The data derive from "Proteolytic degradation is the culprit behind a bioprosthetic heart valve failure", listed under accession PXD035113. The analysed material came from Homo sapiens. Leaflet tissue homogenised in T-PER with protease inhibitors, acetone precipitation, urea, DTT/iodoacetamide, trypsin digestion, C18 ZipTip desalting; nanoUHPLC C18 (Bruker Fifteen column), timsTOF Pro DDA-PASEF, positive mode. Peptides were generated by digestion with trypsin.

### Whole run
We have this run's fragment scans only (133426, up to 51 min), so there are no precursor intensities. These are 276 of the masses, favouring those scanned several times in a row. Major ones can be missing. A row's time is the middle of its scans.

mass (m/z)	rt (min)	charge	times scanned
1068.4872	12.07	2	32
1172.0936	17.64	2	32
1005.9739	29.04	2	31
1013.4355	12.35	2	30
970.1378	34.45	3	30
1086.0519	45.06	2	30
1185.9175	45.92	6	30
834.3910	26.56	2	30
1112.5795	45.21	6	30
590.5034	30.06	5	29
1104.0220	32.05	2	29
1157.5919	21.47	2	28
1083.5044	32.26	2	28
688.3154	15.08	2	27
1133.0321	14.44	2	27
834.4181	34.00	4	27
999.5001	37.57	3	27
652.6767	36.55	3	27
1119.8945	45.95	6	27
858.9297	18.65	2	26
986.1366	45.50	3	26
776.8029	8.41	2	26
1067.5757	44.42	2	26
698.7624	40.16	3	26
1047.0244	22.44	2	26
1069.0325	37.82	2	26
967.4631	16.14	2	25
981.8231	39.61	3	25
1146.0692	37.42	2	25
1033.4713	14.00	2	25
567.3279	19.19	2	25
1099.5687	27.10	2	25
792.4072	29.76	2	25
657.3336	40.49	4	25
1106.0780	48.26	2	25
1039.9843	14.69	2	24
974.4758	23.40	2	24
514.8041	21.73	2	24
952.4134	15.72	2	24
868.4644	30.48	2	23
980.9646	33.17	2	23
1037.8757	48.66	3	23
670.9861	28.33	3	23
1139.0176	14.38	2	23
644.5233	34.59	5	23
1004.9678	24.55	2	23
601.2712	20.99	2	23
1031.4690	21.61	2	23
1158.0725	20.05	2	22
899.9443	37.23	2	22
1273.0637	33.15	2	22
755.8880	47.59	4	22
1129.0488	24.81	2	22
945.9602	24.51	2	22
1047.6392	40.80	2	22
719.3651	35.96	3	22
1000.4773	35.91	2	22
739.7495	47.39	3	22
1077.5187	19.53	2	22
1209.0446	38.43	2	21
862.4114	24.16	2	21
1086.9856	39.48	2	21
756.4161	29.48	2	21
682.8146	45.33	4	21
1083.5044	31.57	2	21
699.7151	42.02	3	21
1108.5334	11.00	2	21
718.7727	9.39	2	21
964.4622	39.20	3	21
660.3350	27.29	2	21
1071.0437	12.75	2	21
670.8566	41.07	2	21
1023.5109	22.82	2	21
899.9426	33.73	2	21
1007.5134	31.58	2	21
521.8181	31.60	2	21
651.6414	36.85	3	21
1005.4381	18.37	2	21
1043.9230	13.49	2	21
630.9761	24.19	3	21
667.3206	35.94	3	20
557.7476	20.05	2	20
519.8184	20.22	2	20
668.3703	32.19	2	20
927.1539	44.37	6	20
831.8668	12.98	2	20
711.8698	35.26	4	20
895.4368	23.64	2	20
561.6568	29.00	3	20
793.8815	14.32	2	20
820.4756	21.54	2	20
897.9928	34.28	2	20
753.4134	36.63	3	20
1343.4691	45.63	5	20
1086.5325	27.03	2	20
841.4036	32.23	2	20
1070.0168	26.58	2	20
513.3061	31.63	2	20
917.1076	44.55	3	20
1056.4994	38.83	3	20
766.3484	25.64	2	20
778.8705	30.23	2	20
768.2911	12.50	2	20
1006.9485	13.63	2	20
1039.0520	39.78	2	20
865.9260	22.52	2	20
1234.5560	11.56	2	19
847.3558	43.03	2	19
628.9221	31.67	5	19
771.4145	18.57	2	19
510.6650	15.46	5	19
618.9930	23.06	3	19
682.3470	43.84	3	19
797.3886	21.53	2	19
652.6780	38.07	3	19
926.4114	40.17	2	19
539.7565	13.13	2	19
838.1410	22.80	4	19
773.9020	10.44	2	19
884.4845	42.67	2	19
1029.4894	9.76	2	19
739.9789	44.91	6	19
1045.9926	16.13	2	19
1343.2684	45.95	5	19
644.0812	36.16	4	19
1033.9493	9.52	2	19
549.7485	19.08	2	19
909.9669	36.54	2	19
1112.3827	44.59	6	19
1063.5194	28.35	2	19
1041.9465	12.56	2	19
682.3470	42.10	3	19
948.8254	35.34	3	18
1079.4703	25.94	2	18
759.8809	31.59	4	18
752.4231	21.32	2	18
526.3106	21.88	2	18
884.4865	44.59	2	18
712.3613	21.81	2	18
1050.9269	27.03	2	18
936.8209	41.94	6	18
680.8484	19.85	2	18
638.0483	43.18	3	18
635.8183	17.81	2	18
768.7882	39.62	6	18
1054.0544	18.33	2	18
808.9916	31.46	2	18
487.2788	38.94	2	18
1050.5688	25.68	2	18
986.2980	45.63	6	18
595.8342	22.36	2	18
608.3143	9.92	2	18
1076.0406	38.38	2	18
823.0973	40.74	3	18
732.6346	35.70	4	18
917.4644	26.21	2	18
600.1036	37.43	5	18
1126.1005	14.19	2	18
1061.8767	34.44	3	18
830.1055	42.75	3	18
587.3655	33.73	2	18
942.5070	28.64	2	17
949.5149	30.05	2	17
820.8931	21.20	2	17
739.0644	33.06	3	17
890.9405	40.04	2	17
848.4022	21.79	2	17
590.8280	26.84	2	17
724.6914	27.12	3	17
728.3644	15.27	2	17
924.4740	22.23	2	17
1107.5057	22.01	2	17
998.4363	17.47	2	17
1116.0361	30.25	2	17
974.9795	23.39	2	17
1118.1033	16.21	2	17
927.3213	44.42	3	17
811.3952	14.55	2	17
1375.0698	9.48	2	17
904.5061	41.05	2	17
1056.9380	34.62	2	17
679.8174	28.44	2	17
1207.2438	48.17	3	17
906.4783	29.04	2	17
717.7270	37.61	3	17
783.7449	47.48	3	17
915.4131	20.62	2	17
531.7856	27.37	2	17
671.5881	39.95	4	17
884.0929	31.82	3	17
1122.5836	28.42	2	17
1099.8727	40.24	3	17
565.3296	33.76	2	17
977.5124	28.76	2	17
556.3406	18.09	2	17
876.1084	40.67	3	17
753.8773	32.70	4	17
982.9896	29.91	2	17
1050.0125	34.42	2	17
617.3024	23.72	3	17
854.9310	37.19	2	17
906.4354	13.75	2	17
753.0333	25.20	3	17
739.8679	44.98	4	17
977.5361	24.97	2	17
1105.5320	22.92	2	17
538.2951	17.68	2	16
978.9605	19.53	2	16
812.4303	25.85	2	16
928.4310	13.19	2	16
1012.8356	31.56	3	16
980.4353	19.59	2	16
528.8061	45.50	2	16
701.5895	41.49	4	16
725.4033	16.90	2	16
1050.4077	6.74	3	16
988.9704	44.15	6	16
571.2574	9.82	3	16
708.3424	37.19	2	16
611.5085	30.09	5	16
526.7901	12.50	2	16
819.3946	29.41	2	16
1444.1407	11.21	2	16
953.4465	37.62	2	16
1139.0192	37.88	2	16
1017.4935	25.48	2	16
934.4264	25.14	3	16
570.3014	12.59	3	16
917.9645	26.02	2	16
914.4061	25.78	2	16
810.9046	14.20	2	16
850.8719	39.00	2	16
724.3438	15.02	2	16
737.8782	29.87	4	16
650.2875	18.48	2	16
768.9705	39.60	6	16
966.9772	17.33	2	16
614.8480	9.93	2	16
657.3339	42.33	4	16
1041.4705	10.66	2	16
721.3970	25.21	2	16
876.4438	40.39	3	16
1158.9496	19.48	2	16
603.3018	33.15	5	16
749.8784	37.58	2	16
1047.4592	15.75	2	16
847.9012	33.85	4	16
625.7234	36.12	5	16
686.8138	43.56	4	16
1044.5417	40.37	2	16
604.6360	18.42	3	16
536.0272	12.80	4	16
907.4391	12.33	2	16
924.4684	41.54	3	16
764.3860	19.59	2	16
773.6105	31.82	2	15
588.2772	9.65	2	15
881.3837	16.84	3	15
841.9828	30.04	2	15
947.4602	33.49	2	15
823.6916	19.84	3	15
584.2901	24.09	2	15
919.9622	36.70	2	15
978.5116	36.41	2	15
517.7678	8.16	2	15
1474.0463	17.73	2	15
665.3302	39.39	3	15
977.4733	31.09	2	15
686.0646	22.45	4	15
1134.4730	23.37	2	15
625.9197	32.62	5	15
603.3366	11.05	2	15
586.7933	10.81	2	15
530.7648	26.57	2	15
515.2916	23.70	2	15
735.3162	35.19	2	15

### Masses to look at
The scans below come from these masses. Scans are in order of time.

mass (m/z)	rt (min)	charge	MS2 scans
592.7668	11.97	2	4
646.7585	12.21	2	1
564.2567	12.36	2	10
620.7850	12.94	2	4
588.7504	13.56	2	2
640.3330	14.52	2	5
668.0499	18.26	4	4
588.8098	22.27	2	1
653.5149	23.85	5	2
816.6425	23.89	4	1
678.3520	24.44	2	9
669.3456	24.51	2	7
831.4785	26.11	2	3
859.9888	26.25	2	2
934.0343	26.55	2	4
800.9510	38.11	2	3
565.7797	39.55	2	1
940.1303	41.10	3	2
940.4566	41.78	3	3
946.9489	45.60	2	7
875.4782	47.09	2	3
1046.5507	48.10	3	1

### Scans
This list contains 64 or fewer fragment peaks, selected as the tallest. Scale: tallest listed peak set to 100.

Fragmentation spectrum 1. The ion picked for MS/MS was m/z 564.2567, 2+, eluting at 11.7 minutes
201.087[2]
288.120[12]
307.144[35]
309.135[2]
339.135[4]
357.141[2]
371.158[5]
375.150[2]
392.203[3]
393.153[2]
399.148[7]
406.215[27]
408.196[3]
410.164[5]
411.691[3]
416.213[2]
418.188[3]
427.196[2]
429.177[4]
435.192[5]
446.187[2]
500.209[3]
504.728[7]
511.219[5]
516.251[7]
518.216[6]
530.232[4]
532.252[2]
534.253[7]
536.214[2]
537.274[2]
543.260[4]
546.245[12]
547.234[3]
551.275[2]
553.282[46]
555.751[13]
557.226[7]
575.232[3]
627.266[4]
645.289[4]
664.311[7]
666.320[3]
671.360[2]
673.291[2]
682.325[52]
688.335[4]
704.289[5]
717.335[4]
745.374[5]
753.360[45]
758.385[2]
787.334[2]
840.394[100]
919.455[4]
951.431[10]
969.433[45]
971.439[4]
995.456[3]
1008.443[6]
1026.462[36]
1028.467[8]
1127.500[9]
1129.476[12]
Interpretation: TGESAEFVC[+57.0215]K
Certainty: 99%
Peak annotations: 201.087 internal-AE, 288.120 b3, 307.144 y2, 357.141 b4-H2O, 375.150 b4, 406.215 y3, 411.691 y7-H2O^2, 435.192 internal-SAEF, 446.187 b5, 504.728 y9-H2O^2, 547.234 a6, 553.282 y4, 557.226 b6-H2O, 575.232 b6, 664.311 y5-H2O, 682.325 y5, 704.289 b7-H2O, 753.360 y6, 840.394 y7, 951.431 y8-H2O, 969.433 y8, 1008.443 y9-H2O, 1026.462 y9, 1127.500 p

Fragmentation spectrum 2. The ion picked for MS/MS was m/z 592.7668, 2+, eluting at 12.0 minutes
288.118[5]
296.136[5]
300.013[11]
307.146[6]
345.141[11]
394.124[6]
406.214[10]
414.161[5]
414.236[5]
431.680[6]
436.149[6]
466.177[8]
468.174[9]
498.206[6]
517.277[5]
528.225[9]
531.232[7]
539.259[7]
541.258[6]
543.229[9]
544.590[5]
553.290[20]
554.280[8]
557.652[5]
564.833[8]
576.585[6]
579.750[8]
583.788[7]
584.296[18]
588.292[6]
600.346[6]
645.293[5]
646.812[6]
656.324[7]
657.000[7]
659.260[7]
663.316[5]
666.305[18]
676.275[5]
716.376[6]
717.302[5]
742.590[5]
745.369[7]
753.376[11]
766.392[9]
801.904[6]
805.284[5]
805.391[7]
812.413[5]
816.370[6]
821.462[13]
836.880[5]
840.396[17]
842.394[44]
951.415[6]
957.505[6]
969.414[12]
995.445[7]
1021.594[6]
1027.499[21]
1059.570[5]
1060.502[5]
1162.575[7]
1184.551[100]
Interpretation: [+57.0215]-TGESAEFVC[+57.0215]K
Certainty: 35%
Alternative assignments: TGE[+57.0215]SAEFVC[+57.0215]K, 5%; something unlisted, 60%
Same sequence; the site is what is uncertain.
Peak annotations for the first candidate: 307.146 y2, 345.141 b3, 406.214 y3, 414.161 b4-H2O, 553.290 y4, 753.376 y6, 840.396 y7, 951.415 y8-H2O

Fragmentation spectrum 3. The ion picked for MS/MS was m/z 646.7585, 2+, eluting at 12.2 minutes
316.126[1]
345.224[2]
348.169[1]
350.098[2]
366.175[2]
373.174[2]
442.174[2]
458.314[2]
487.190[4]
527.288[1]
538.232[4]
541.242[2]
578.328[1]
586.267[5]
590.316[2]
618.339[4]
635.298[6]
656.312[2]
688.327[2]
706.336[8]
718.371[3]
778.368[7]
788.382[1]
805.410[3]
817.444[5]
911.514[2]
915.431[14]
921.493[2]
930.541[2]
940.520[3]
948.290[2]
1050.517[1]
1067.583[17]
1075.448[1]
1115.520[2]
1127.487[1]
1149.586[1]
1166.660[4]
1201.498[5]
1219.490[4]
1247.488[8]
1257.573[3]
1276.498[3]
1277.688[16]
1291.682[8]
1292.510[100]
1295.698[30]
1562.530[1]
Interpretation: [+57.0215]-C[+57.0215]C[+57.0215]HC[+57.0215]C[+57.0215]LLGR
Certainty: 40%
Alternative assignments: something unlisted, 60%
Peak annotations: 345.224 y3, 350.098 a2, 458.314 y4, 538.232 y8^2, 618.339 y5, 778.368 y6, 915.431 y7, 948.290 b6, 1075.448 y8, 1292.510 p

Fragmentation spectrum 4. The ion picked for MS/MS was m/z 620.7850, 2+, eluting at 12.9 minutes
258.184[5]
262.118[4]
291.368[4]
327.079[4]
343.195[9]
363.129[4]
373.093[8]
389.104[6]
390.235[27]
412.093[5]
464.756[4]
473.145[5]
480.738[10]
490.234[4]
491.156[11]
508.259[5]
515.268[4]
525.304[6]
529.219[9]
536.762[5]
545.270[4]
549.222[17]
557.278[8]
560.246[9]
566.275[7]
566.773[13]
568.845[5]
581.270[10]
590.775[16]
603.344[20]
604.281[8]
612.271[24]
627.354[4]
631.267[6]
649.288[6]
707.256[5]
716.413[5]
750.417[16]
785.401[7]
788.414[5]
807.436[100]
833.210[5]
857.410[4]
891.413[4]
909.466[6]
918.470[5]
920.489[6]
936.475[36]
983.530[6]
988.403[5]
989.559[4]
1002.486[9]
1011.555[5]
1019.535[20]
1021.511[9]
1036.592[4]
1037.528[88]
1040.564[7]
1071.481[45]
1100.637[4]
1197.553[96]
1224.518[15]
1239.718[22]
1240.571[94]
Interpretation: C[+57.0215]GSETHHTRR
Certainty: 60%
Alternative assignments: something unlisted, 40%
Peak annotations: 612.271 p-NH3^2, 807.436 y6, 918.470 y7-H2O, 936.475 y7

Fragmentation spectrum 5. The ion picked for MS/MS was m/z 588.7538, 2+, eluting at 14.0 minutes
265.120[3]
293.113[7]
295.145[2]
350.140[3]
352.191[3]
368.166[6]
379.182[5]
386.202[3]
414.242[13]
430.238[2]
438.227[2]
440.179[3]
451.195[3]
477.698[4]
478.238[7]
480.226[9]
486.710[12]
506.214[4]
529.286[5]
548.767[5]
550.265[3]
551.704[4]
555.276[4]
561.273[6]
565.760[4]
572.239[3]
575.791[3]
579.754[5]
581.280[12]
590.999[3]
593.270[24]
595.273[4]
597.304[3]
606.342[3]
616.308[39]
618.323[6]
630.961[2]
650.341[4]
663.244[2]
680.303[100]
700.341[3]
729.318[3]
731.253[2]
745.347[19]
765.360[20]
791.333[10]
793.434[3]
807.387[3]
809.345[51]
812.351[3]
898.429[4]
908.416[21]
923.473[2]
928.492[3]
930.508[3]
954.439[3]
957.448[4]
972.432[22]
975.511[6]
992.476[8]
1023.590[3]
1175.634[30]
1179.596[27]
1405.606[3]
Interpretation: GFYESDVM[+15.9949]GR
Certainty: 99%
Peak annotations: 368.166 b3, 379.182 y3, 440.179 internal-FYE, 477.698 y8-H2O^2, 478.238 y4, 486.710 y8^2, 579.754 p-H2O^2, 593.270 y5, 616.308 y6-CH4SO, 680.303 y6, 745.347 y7-CH4SO, 791.333 y7-H2O, 809.345 y7, 908.416 y8-CH4SO

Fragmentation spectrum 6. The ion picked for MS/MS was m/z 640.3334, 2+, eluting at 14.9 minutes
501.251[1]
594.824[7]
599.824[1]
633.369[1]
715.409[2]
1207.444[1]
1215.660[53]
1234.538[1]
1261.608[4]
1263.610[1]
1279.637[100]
Interpretation: M[+15.9949]NFRPGVLSSR
Certainty: 60%
Alternative assignments: something unlisted, 40%
Peak annotations: 501.251 b9-NH3^2, 715.409 y7

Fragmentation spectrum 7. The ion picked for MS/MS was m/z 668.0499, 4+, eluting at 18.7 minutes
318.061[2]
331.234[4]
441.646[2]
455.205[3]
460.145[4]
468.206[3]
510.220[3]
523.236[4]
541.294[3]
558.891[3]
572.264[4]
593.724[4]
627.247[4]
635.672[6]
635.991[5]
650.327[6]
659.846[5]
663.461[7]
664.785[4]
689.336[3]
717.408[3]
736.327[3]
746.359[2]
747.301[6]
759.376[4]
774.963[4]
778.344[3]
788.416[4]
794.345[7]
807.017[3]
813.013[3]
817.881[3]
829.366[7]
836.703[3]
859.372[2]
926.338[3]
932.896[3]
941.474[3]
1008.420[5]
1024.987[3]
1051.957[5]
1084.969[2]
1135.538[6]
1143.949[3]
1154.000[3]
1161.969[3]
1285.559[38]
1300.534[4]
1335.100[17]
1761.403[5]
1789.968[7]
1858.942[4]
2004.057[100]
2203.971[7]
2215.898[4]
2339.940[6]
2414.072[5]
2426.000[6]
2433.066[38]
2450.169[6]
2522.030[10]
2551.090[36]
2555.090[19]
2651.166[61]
Interpretation: no reliable match

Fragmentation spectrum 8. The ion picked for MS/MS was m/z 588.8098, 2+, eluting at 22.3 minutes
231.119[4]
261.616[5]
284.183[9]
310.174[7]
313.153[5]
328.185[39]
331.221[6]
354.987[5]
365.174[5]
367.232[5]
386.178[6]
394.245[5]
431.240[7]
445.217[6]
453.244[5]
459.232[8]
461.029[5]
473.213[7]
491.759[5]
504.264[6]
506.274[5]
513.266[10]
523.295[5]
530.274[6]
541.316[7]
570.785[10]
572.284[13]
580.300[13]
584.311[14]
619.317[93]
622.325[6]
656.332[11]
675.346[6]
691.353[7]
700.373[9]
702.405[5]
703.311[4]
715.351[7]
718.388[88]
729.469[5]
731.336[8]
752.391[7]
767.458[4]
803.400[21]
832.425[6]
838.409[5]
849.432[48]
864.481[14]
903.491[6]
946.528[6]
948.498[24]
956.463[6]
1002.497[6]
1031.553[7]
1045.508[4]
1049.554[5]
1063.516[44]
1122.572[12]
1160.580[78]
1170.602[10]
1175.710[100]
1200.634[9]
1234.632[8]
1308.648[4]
Interpretation: LDVMVSTFHK
Certainty: 99%
Peak annotations: 310.174 b3-H2O, 328.185 b3, 431.240 y3, 459.232 b4, 473.213 internal-STFH, 580.300 p-NH3^2, 619.317 y5, 700.373 y6-H2O, 718.388 y6, 849.432 y7, 948.498 y8, 1045.508 y9-H2O, 1063.516 y9

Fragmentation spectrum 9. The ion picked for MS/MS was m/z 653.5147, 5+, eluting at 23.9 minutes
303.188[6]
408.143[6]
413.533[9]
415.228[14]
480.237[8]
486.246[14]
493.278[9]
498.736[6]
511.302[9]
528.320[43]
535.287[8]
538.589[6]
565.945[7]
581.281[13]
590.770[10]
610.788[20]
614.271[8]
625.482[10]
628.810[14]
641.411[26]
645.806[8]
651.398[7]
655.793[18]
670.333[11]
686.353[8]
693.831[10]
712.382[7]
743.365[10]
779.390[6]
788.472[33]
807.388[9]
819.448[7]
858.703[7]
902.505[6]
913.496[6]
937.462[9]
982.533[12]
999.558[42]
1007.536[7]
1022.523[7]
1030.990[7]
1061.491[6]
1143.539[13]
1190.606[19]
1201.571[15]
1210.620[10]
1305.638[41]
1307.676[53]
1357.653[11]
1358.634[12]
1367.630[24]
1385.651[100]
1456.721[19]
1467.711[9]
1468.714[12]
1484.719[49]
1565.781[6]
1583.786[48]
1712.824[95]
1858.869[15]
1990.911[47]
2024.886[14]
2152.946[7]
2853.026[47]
Interpretation: EIRKEEYGHNEVVEYDC[+57.0215]NPNFIINGPK
Certainty: 90%
Peak annotations: 408.143 internal-EYD, 415.228 y4, 528.320 y5, 628.810 b10^2, 788.472 y7, 902.505 y8, 982.533 y9-NH3, 999.558 y9, 1061.491 y18^2, 1357.653 a11, 1367.630 b11-H2O, 1385.651 b11, 1456.721 a12, 1467.711 b12-NH3, 1468.714 b12-NH3 M+1, 1484.719 b12, 1565.781 b13-H2O, 1583.786 b13, 1712.824 b14, 1858.869 b15-NH3, 1990.911 b16

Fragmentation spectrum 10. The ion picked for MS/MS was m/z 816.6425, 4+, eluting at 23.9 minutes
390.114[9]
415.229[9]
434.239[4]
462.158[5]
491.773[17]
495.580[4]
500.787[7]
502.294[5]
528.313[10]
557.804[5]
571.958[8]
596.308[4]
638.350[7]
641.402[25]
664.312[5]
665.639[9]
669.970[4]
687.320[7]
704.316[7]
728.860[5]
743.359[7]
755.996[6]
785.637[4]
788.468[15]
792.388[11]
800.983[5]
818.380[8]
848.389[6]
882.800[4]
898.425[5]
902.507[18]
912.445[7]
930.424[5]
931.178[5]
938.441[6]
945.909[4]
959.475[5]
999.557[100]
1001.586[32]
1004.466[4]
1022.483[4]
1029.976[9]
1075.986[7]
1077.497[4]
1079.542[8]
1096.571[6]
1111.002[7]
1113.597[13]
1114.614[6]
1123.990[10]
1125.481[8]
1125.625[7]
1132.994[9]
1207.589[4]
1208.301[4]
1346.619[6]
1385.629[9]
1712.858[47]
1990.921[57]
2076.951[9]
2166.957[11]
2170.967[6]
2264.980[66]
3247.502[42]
The same neutral mass as scan 9, at another charge and at about the same time. Recurring here: scan 9's b11, b14, b16, y4, y5, y7, y8 and y9.
Interpretation: EIRKEEYGHNEVVEYDC[+57.0215]NPNFIINGPK
Certainty: 99%
Peak annotations: 415.229 y4, 491.773 y9-NH3^2, 495.580 b12^3, 528.313 y5, 638.350 b5-H2O, 641.402 y6, 664.312 b16^3, 788.468 y7, 792.388 b13^2, 848.389 b14-NH3^2, 902.507 y8, 938.441 b15^2, 999.557 y9, 1004.466 y17^2, 1075.986 b17^2, 1096.571 y10-NH3, 1113.597 y10, 1123.990 b18-H2O^2, 1132.994 b18^2, 1385.629 b11, 1712.858 b14, 1990.921 b16, 2264.980 b18

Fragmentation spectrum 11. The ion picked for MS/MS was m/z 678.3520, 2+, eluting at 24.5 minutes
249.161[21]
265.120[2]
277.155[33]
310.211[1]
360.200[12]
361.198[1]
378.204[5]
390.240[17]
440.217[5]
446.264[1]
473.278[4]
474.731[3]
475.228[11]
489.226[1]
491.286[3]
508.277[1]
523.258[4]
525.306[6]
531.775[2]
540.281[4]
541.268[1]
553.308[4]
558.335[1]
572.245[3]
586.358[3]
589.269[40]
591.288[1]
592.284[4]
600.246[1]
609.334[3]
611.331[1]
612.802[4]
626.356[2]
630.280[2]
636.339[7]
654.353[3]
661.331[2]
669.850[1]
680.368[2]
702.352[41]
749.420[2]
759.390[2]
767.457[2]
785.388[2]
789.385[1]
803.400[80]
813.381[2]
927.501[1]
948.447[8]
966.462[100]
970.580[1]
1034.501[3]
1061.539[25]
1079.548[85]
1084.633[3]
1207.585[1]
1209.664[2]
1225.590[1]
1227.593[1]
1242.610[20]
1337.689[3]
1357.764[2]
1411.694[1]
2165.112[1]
Interpretation: IYLYTLNDNAR
Certainty: 99%
Peak annotations: 249.161 a2, 265.120 internal-YT, 277.155 b2, 360.200 y3, 378.204 internal-LYT, 390.240 b3, 440.217 internal-YLY, 474.731 y8-H2O^2, 475.228 y4, 491.286 internal-LYTL, 525.306 a4, 540.281 y9^2, 541.268 internal-YLYT, 553.308 b4, 572.245 y5-NH3, 589.269 y5, 612.802 y10-H2O^2, 626.356 a5, 636.339 b5-H2O, 654.353 b5, 702.352 y6, 749.420 b6-H2O, 785.388 y7-H2O, 803.400 y7, 948.447 y8-H2O, 966.462 y8, 1061.539 y9-H2O, 1079.548 y9, 1225.590 y10-NH3, 1242.610 y10

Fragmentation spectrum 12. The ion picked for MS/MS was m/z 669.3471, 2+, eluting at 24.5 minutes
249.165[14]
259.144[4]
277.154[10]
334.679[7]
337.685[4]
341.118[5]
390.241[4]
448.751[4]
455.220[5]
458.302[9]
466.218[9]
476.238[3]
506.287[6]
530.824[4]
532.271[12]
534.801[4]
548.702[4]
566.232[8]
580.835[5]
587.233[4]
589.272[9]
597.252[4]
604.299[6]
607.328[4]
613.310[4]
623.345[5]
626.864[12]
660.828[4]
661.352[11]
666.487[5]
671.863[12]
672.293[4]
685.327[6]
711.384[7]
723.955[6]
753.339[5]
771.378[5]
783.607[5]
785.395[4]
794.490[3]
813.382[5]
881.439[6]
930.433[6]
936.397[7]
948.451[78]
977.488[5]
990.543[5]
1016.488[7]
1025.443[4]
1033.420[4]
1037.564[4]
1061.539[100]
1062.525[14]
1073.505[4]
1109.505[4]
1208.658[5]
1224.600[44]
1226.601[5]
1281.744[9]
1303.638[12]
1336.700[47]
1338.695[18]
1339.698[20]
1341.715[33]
Relative to scan 11, the neutral mass is about 18.01 Da lighter. Shared peaks include that scan's b2, b3 and y5. Shifted by that mass: scan 11's y7 to 785.395, y8 to 948.451, y9 to 1061.539, y10 to 1224.600.
Interpretation: IYLYT[-18.0106]LNDNAR
Certainty: 90%
Peak annotations: 259.144 b2-H2O, 277.154 b2, 390.241 b3, 466.218 y8-NH3^2, 589.272 y5, 604.299 y10-NH3^2, 660.828 p-NH3^2, 685.327 y6-NH3, 785.395 y7, 930.433 y8-H2O, 948.451 y8, 1061.539 y9, 1224.600 y10

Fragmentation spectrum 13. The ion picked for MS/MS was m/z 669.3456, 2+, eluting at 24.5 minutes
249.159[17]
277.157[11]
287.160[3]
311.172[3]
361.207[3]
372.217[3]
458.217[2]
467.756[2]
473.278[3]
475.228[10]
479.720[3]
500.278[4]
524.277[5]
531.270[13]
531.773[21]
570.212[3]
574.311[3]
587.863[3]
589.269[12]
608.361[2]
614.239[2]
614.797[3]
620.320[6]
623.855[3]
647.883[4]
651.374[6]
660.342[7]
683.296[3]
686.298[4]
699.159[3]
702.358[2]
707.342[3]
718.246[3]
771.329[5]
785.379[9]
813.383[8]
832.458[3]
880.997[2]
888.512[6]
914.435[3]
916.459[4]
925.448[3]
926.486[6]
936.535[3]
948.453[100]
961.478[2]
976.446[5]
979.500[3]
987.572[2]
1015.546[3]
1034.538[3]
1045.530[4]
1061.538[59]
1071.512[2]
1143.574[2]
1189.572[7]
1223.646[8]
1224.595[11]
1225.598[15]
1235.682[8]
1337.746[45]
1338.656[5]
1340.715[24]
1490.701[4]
Same precursor as scan 12 and at about the same time. Recurring here: that scan's b2, y5, y7, y8, y9 and y10.
Interpretation: IYLYT[-18.0106]LNDNAR
Certainty: 90%
Peak annotations: 249.159 a2, 277.157 b2, 311.172 internal-T[-18.0106]LN, 473.278 internal-LYT[-18.0106]L, 475.228 y4, 531.270 y9^2, 589.269 y5, 660.342 p-H2O^2, 702.358 y6, 785.379 y7, 948.453 y8, 961.478 b8-NH3, 1061.538 y9, 1224.595 y10, 1225.598 y10 M+1

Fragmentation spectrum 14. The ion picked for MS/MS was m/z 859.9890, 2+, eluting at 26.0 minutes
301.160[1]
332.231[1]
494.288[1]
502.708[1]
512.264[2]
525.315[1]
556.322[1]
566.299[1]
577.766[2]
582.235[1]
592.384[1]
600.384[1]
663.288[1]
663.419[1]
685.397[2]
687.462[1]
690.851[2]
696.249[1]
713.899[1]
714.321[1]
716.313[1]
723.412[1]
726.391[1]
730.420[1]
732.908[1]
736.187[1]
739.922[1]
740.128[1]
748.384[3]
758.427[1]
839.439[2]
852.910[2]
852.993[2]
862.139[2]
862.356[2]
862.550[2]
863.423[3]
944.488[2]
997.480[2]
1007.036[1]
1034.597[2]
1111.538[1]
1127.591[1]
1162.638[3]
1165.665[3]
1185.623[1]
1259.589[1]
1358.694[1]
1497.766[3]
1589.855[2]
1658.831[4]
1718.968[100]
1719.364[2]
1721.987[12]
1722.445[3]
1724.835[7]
Interpretation: KVESLQEEIAFLK[+57.0215]K
Certainty: 25%
Alternative assignments: KVESLQEEIAFLKK[+57.0215], 15%; something unlisted, 60%
Same sequence; the site is what is uncertain.
Peak annotations for the first candidate: 332.231 y2, 592.384 y4, 663.419 y5, 685.397 b6, 1034.597 y8, 1127.591 b10, 1162.638 y9, 1718.968 p

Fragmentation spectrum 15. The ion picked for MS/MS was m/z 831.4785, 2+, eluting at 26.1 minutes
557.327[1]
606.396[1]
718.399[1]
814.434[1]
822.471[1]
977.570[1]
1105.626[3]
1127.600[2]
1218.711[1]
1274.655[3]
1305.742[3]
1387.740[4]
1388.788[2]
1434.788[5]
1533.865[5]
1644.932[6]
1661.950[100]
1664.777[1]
Interpretation: KVESLQEEIAFLKK
Certainty: 99%
Peak annotations: 557.327 b5, 606.396 y5, 814.434 b7, 822.471 p-H2O^2, 977.570 y8, 1105.626 y9, 1127.600 b10, 1218.711 y10, 1274.655 b11, 1305.742 y11, 1387.740 b12, 1434.788 y12, 1533.865 y13, 1661.950 p

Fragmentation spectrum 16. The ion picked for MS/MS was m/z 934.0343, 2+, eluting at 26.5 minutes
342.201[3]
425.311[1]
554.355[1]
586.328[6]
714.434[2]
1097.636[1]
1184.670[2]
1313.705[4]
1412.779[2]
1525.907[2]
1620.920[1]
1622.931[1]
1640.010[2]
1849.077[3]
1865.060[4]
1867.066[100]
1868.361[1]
Interpretation: VLEMLPGSASKVLEAILP
Certainty: 60%
Alternative assignments: something unlisted, 40%
Peak annotations: 342.201 b3, 586.328 b5, 1184.670 y12, 1620.920 b16-H2O, 1867.066 p

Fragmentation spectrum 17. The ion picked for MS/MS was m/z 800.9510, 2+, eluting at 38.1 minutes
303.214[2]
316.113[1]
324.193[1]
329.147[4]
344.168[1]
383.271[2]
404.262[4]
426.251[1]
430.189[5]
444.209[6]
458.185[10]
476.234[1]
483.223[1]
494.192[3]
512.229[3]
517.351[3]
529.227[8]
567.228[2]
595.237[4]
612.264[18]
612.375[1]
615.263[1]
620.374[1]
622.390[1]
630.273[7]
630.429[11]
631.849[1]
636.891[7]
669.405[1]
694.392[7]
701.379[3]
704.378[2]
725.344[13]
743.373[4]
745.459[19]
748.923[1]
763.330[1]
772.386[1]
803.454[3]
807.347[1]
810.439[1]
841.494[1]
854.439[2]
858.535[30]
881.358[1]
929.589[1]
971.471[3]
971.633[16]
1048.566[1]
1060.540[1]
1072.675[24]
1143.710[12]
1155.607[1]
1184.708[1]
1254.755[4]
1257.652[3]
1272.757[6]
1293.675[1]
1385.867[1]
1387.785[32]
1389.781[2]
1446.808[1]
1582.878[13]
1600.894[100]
Interpretation: [+57.0215]-GVDEATIIDILTKR
Certainty: 70%
Alternative assignments: something unlisted, 30%
Peak annotations: 303.214 y2, 316.113 internal-DEA, 329.147 b3, 404.262 y3, 458.185 b4, 517.351 y4, 529.227 b5, 612.264 b6-H2O, 630.273 b6, 630.429 y5, 636.891 y11^2, 694.392 y12^2, 725.344 b7-H2O, 745.459 y6, 858.535 y7, 971.471 b9, 971.633 y8, 1072.675 y9, 1143.710 y10, 1254.755 y11-H2O, 1272.757 y11, 1387.785 y12, 1600.894 p

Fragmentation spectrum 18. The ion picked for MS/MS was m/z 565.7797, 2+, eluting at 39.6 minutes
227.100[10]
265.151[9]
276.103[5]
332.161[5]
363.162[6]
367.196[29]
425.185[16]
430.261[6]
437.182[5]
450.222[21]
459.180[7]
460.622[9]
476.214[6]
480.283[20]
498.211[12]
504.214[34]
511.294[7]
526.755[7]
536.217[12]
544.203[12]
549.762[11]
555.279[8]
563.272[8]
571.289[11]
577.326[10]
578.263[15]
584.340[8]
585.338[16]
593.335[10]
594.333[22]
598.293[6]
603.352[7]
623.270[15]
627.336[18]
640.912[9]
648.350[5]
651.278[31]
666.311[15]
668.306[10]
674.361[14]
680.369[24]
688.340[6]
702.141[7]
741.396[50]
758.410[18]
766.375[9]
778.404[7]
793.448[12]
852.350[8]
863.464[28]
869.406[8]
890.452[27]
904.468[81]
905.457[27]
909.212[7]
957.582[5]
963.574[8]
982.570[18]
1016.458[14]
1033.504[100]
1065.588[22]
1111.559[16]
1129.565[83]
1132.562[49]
Interpretation: PEYNFIGYK
Certainty: 99%
Peak annotations: 227.100 b2, 367.196 y3, 425.185 internal-YNF, 476.214 a4, 480.283 y4, 504.214 b4, 651.278 b5, 741.396 y6, 904.468 y7, 1016.458 y8-NH3, 1033.504 y8

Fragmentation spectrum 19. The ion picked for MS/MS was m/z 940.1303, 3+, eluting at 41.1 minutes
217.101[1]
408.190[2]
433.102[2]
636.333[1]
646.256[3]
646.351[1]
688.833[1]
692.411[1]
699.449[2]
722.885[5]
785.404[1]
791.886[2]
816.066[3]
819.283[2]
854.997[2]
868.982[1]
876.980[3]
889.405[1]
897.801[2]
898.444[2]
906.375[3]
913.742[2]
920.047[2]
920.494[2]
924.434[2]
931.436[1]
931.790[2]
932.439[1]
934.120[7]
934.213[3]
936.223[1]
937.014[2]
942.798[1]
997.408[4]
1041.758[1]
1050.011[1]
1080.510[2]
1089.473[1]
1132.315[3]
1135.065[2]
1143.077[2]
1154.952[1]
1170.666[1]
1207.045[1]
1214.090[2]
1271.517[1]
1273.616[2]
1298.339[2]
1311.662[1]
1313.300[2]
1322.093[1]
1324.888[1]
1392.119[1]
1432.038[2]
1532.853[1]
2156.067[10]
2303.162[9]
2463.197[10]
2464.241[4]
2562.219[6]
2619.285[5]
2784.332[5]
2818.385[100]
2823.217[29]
Interpretation: QAGVC[+57.0215]FGDSGSPLVC[+57.0215]NGLIHGIASFVR
Certainty: 90%
Peak annotations: 646.256 b6-NH3, 692.411 y6, 876.980 y16^2, 920.494 y17^2, 934.120 p-H2O^3, 1143.077 y22-H2O^2, 2156.067 y21, 2303.162 y22, 2463.197 y23, 2562.219 y24, 2619.285 y25, 2818.385 p

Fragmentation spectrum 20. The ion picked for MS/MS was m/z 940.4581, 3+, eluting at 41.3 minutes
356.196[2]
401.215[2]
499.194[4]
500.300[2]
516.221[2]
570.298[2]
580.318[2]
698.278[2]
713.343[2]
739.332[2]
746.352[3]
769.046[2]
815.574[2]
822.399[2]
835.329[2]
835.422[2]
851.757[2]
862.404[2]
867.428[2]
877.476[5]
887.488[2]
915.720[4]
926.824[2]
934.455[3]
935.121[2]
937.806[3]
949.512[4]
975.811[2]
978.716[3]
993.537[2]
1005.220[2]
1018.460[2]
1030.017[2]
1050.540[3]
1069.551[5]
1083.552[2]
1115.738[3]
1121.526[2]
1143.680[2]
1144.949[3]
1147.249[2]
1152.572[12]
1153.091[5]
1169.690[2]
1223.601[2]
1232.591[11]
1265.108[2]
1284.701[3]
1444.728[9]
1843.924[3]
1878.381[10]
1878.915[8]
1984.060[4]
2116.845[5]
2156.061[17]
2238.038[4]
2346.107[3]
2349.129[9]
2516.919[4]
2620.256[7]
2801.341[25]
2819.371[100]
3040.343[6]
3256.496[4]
Interpretation: QAGVC[+57.0215]FGDSGSPLVC[+57.0215]N[+0.9840]GLIHGIASFVR
Certainty: 40%
Alternative assignments: something unlisted, 60%
Peak annotations: 356.196 b4, 499.194 b5-NH3, 500.300 y9^2, 516.221 b5, 835.329 b8, 877.476 y16^2, 934.455 p-H2O^3, 949.512 y18^2, 1050.540 y20^2, 1152.572 y22^2, 1169.690 y11, 1223.601 y23-H2O^2, 1232.591 y23^2, 1284.701 y12, 1444.728 y13, 2620.256 y25, 2819.371 p

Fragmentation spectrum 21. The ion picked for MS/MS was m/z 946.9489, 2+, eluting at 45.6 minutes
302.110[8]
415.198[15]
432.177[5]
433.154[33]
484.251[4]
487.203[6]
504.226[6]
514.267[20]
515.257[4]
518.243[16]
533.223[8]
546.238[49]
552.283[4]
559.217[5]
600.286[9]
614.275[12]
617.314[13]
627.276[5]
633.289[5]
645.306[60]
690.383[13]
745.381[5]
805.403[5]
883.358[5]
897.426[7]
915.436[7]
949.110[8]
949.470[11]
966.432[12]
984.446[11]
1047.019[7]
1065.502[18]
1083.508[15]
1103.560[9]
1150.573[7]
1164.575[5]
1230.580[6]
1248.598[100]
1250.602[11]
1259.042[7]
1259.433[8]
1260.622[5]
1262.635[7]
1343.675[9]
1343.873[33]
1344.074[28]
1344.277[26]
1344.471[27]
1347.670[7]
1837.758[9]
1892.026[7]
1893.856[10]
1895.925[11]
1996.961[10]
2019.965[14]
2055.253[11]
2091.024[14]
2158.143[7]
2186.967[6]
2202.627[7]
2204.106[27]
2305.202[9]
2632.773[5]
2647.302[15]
Interpretation: MDWLVPATC[+57.0215]EPIQSVF
Certainty: 90%
Peak annotations: 415.198 internal-DWL, 433.154 b3, 514.267 internal-DWLV, 518.243 a4, 546.238 b4, 559.217 internal-PATC[+57.0215]E, 617.314 a5, 645.306 b5, 690.383 y6, 1230.580 y11-H2O, 1248.598 y11, 1347.670 y12

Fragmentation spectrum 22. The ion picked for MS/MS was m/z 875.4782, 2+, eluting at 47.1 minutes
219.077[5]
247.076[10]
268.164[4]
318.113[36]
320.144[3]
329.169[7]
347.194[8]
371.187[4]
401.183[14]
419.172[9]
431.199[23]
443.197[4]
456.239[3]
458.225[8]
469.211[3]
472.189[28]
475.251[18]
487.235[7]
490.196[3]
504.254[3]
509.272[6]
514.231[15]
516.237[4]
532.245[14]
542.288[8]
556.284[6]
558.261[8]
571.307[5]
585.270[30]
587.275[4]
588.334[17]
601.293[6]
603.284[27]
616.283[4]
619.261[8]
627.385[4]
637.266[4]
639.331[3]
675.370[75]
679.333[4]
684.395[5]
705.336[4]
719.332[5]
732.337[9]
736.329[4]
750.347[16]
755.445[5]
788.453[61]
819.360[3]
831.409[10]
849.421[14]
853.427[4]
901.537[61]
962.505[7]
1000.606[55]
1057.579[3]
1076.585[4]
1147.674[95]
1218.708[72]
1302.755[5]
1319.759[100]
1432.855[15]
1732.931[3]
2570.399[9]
Interpretation: DMALTAFVLISLQEAK
Certainty: 99%
Peak annotations: 219.077 a2, 247.076 b2, 318.113 b3, 347.194 y3, 431.199 b4, 458.225 y4-NH3, 475.251 y4, 504.254 a5, 514.231 b5-H2O, 532.245 b5, 571.307 y5-NH3, 585.270 b6-H2O, 588.334 y5, 603.284 b6, 675.370 y6, 732.337 b7-H2O, 750.347 b7, 788.453 y7, 831.409 b8-H2O, 849.421 b8, 901.537 y8, 962.505 b9, 1000.606 y9, 1057.579 b10-H2O, 1147.674 y10, 1218.708 y11, 1319.759 y12, 1432.855 y13

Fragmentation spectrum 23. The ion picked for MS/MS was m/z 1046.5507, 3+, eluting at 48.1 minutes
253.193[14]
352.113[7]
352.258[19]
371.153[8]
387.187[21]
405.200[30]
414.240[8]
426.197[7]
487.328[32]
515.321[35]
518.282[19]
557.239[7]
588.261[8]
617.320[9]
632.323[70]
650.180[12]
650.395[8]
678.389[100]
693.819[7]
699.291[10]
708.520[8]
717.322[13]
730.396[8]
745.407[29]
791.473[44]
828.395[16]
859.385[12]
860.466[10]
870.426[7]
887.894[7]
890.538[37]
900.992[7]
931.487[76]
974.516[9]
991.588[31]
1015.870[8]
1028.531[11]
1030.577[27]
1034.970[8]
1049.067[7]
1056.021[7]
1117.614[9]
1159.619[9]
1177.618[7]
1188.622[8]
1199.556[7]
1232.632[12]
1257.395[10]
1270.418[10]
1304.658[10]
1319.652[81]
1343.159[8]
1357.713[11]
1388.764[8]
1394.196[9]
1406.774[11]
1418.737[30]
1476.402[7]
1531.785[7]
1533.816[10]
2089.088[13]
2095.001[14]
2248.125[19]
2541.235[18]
Interpretation: [+26.0157]-LLVYYIVTGEQTAELVSDSVWLNIEEK
Certainty: 90%
Peak annotations: 253.193 b2, 352.258 b3, 387.187 y3-H2O, 405.200 y3, 487.328 a4, 515.321 b4, 518.282 y4, 632.323 y5, 650.395 a5, 678.389 b5, 745.407 y6, 791.473 b6, 890.538 b7, 931.487 y7, 991.588 b8, 1030.577 y8, 1159.619 b10-H2O, 1232.632 y10, 1319.652 y11, 1388.764 b12-H2O, 1406.774 b12, 1418.737 y12, 1531.785 y13, 2248.125 y20

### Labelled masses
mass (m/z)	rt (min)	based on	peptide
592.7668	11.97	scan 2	[+57.0215]-TGESAEFVC[+57.0215]K (only a guess)
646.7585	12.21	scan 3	[+57.0215]-C[+57.0215]C[+57.0215]HC[+57.0215]C[+57.0215]LLGR (only a guess)
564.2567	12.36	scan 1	TGESAEFVC[+57.0215]K
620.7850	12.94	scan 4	C[+57.0215]GSETHHTRR (uncertain)
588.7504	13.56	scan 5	GFYESDVM[+15.9949]GR
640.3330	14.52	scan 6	M[+15.9949]NFRPGVLSSR (uncertain)
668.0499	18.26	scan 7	unknown
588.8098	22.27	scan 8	LDVMVSTFHK
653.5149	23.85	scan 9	EIRKEEYGHNEVVEYDC[+57.0215]NPNFIINGPK
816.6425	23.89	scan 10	EIRKEEYGHNEVVEYDC[+57.0215]NPNFIINGPK
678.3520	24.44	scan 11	IYLYTLNDNAR
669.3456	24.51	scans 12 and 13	IYLYT[-18.0106]LNDNAR
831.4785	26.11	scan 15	KVESLQEEIAFLKK
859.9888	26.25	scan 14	KVESLQEEIAFLK[+57.0215]K (only a guess)
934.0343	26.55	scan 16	VLEMLPGSASKVLEAILP (uncertain)
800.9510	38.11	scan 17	[+57.0215]-GVDEATIIDILTKR (uncertain)
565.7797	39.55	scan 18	PEYNFIGYK
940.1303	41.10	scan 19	QAGVC[+57.0215]FGDSGSPLVC[+57.0215]NGLIHGIASFVR
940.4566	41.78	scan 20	QAGVC[+57.0215]FGDSGSPLVC[+57.0215]N[+0.9840]GLIHGIASFVR (only a guess)
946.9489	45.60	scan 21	MDWLVPATC[+57.0215]EPIQSVF
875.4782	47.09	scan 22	DMALTAFVLISLQEAK
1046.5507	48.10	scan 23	[+26.0157]-LLVYYIVTGEQTAELVSDSVWLNIEEK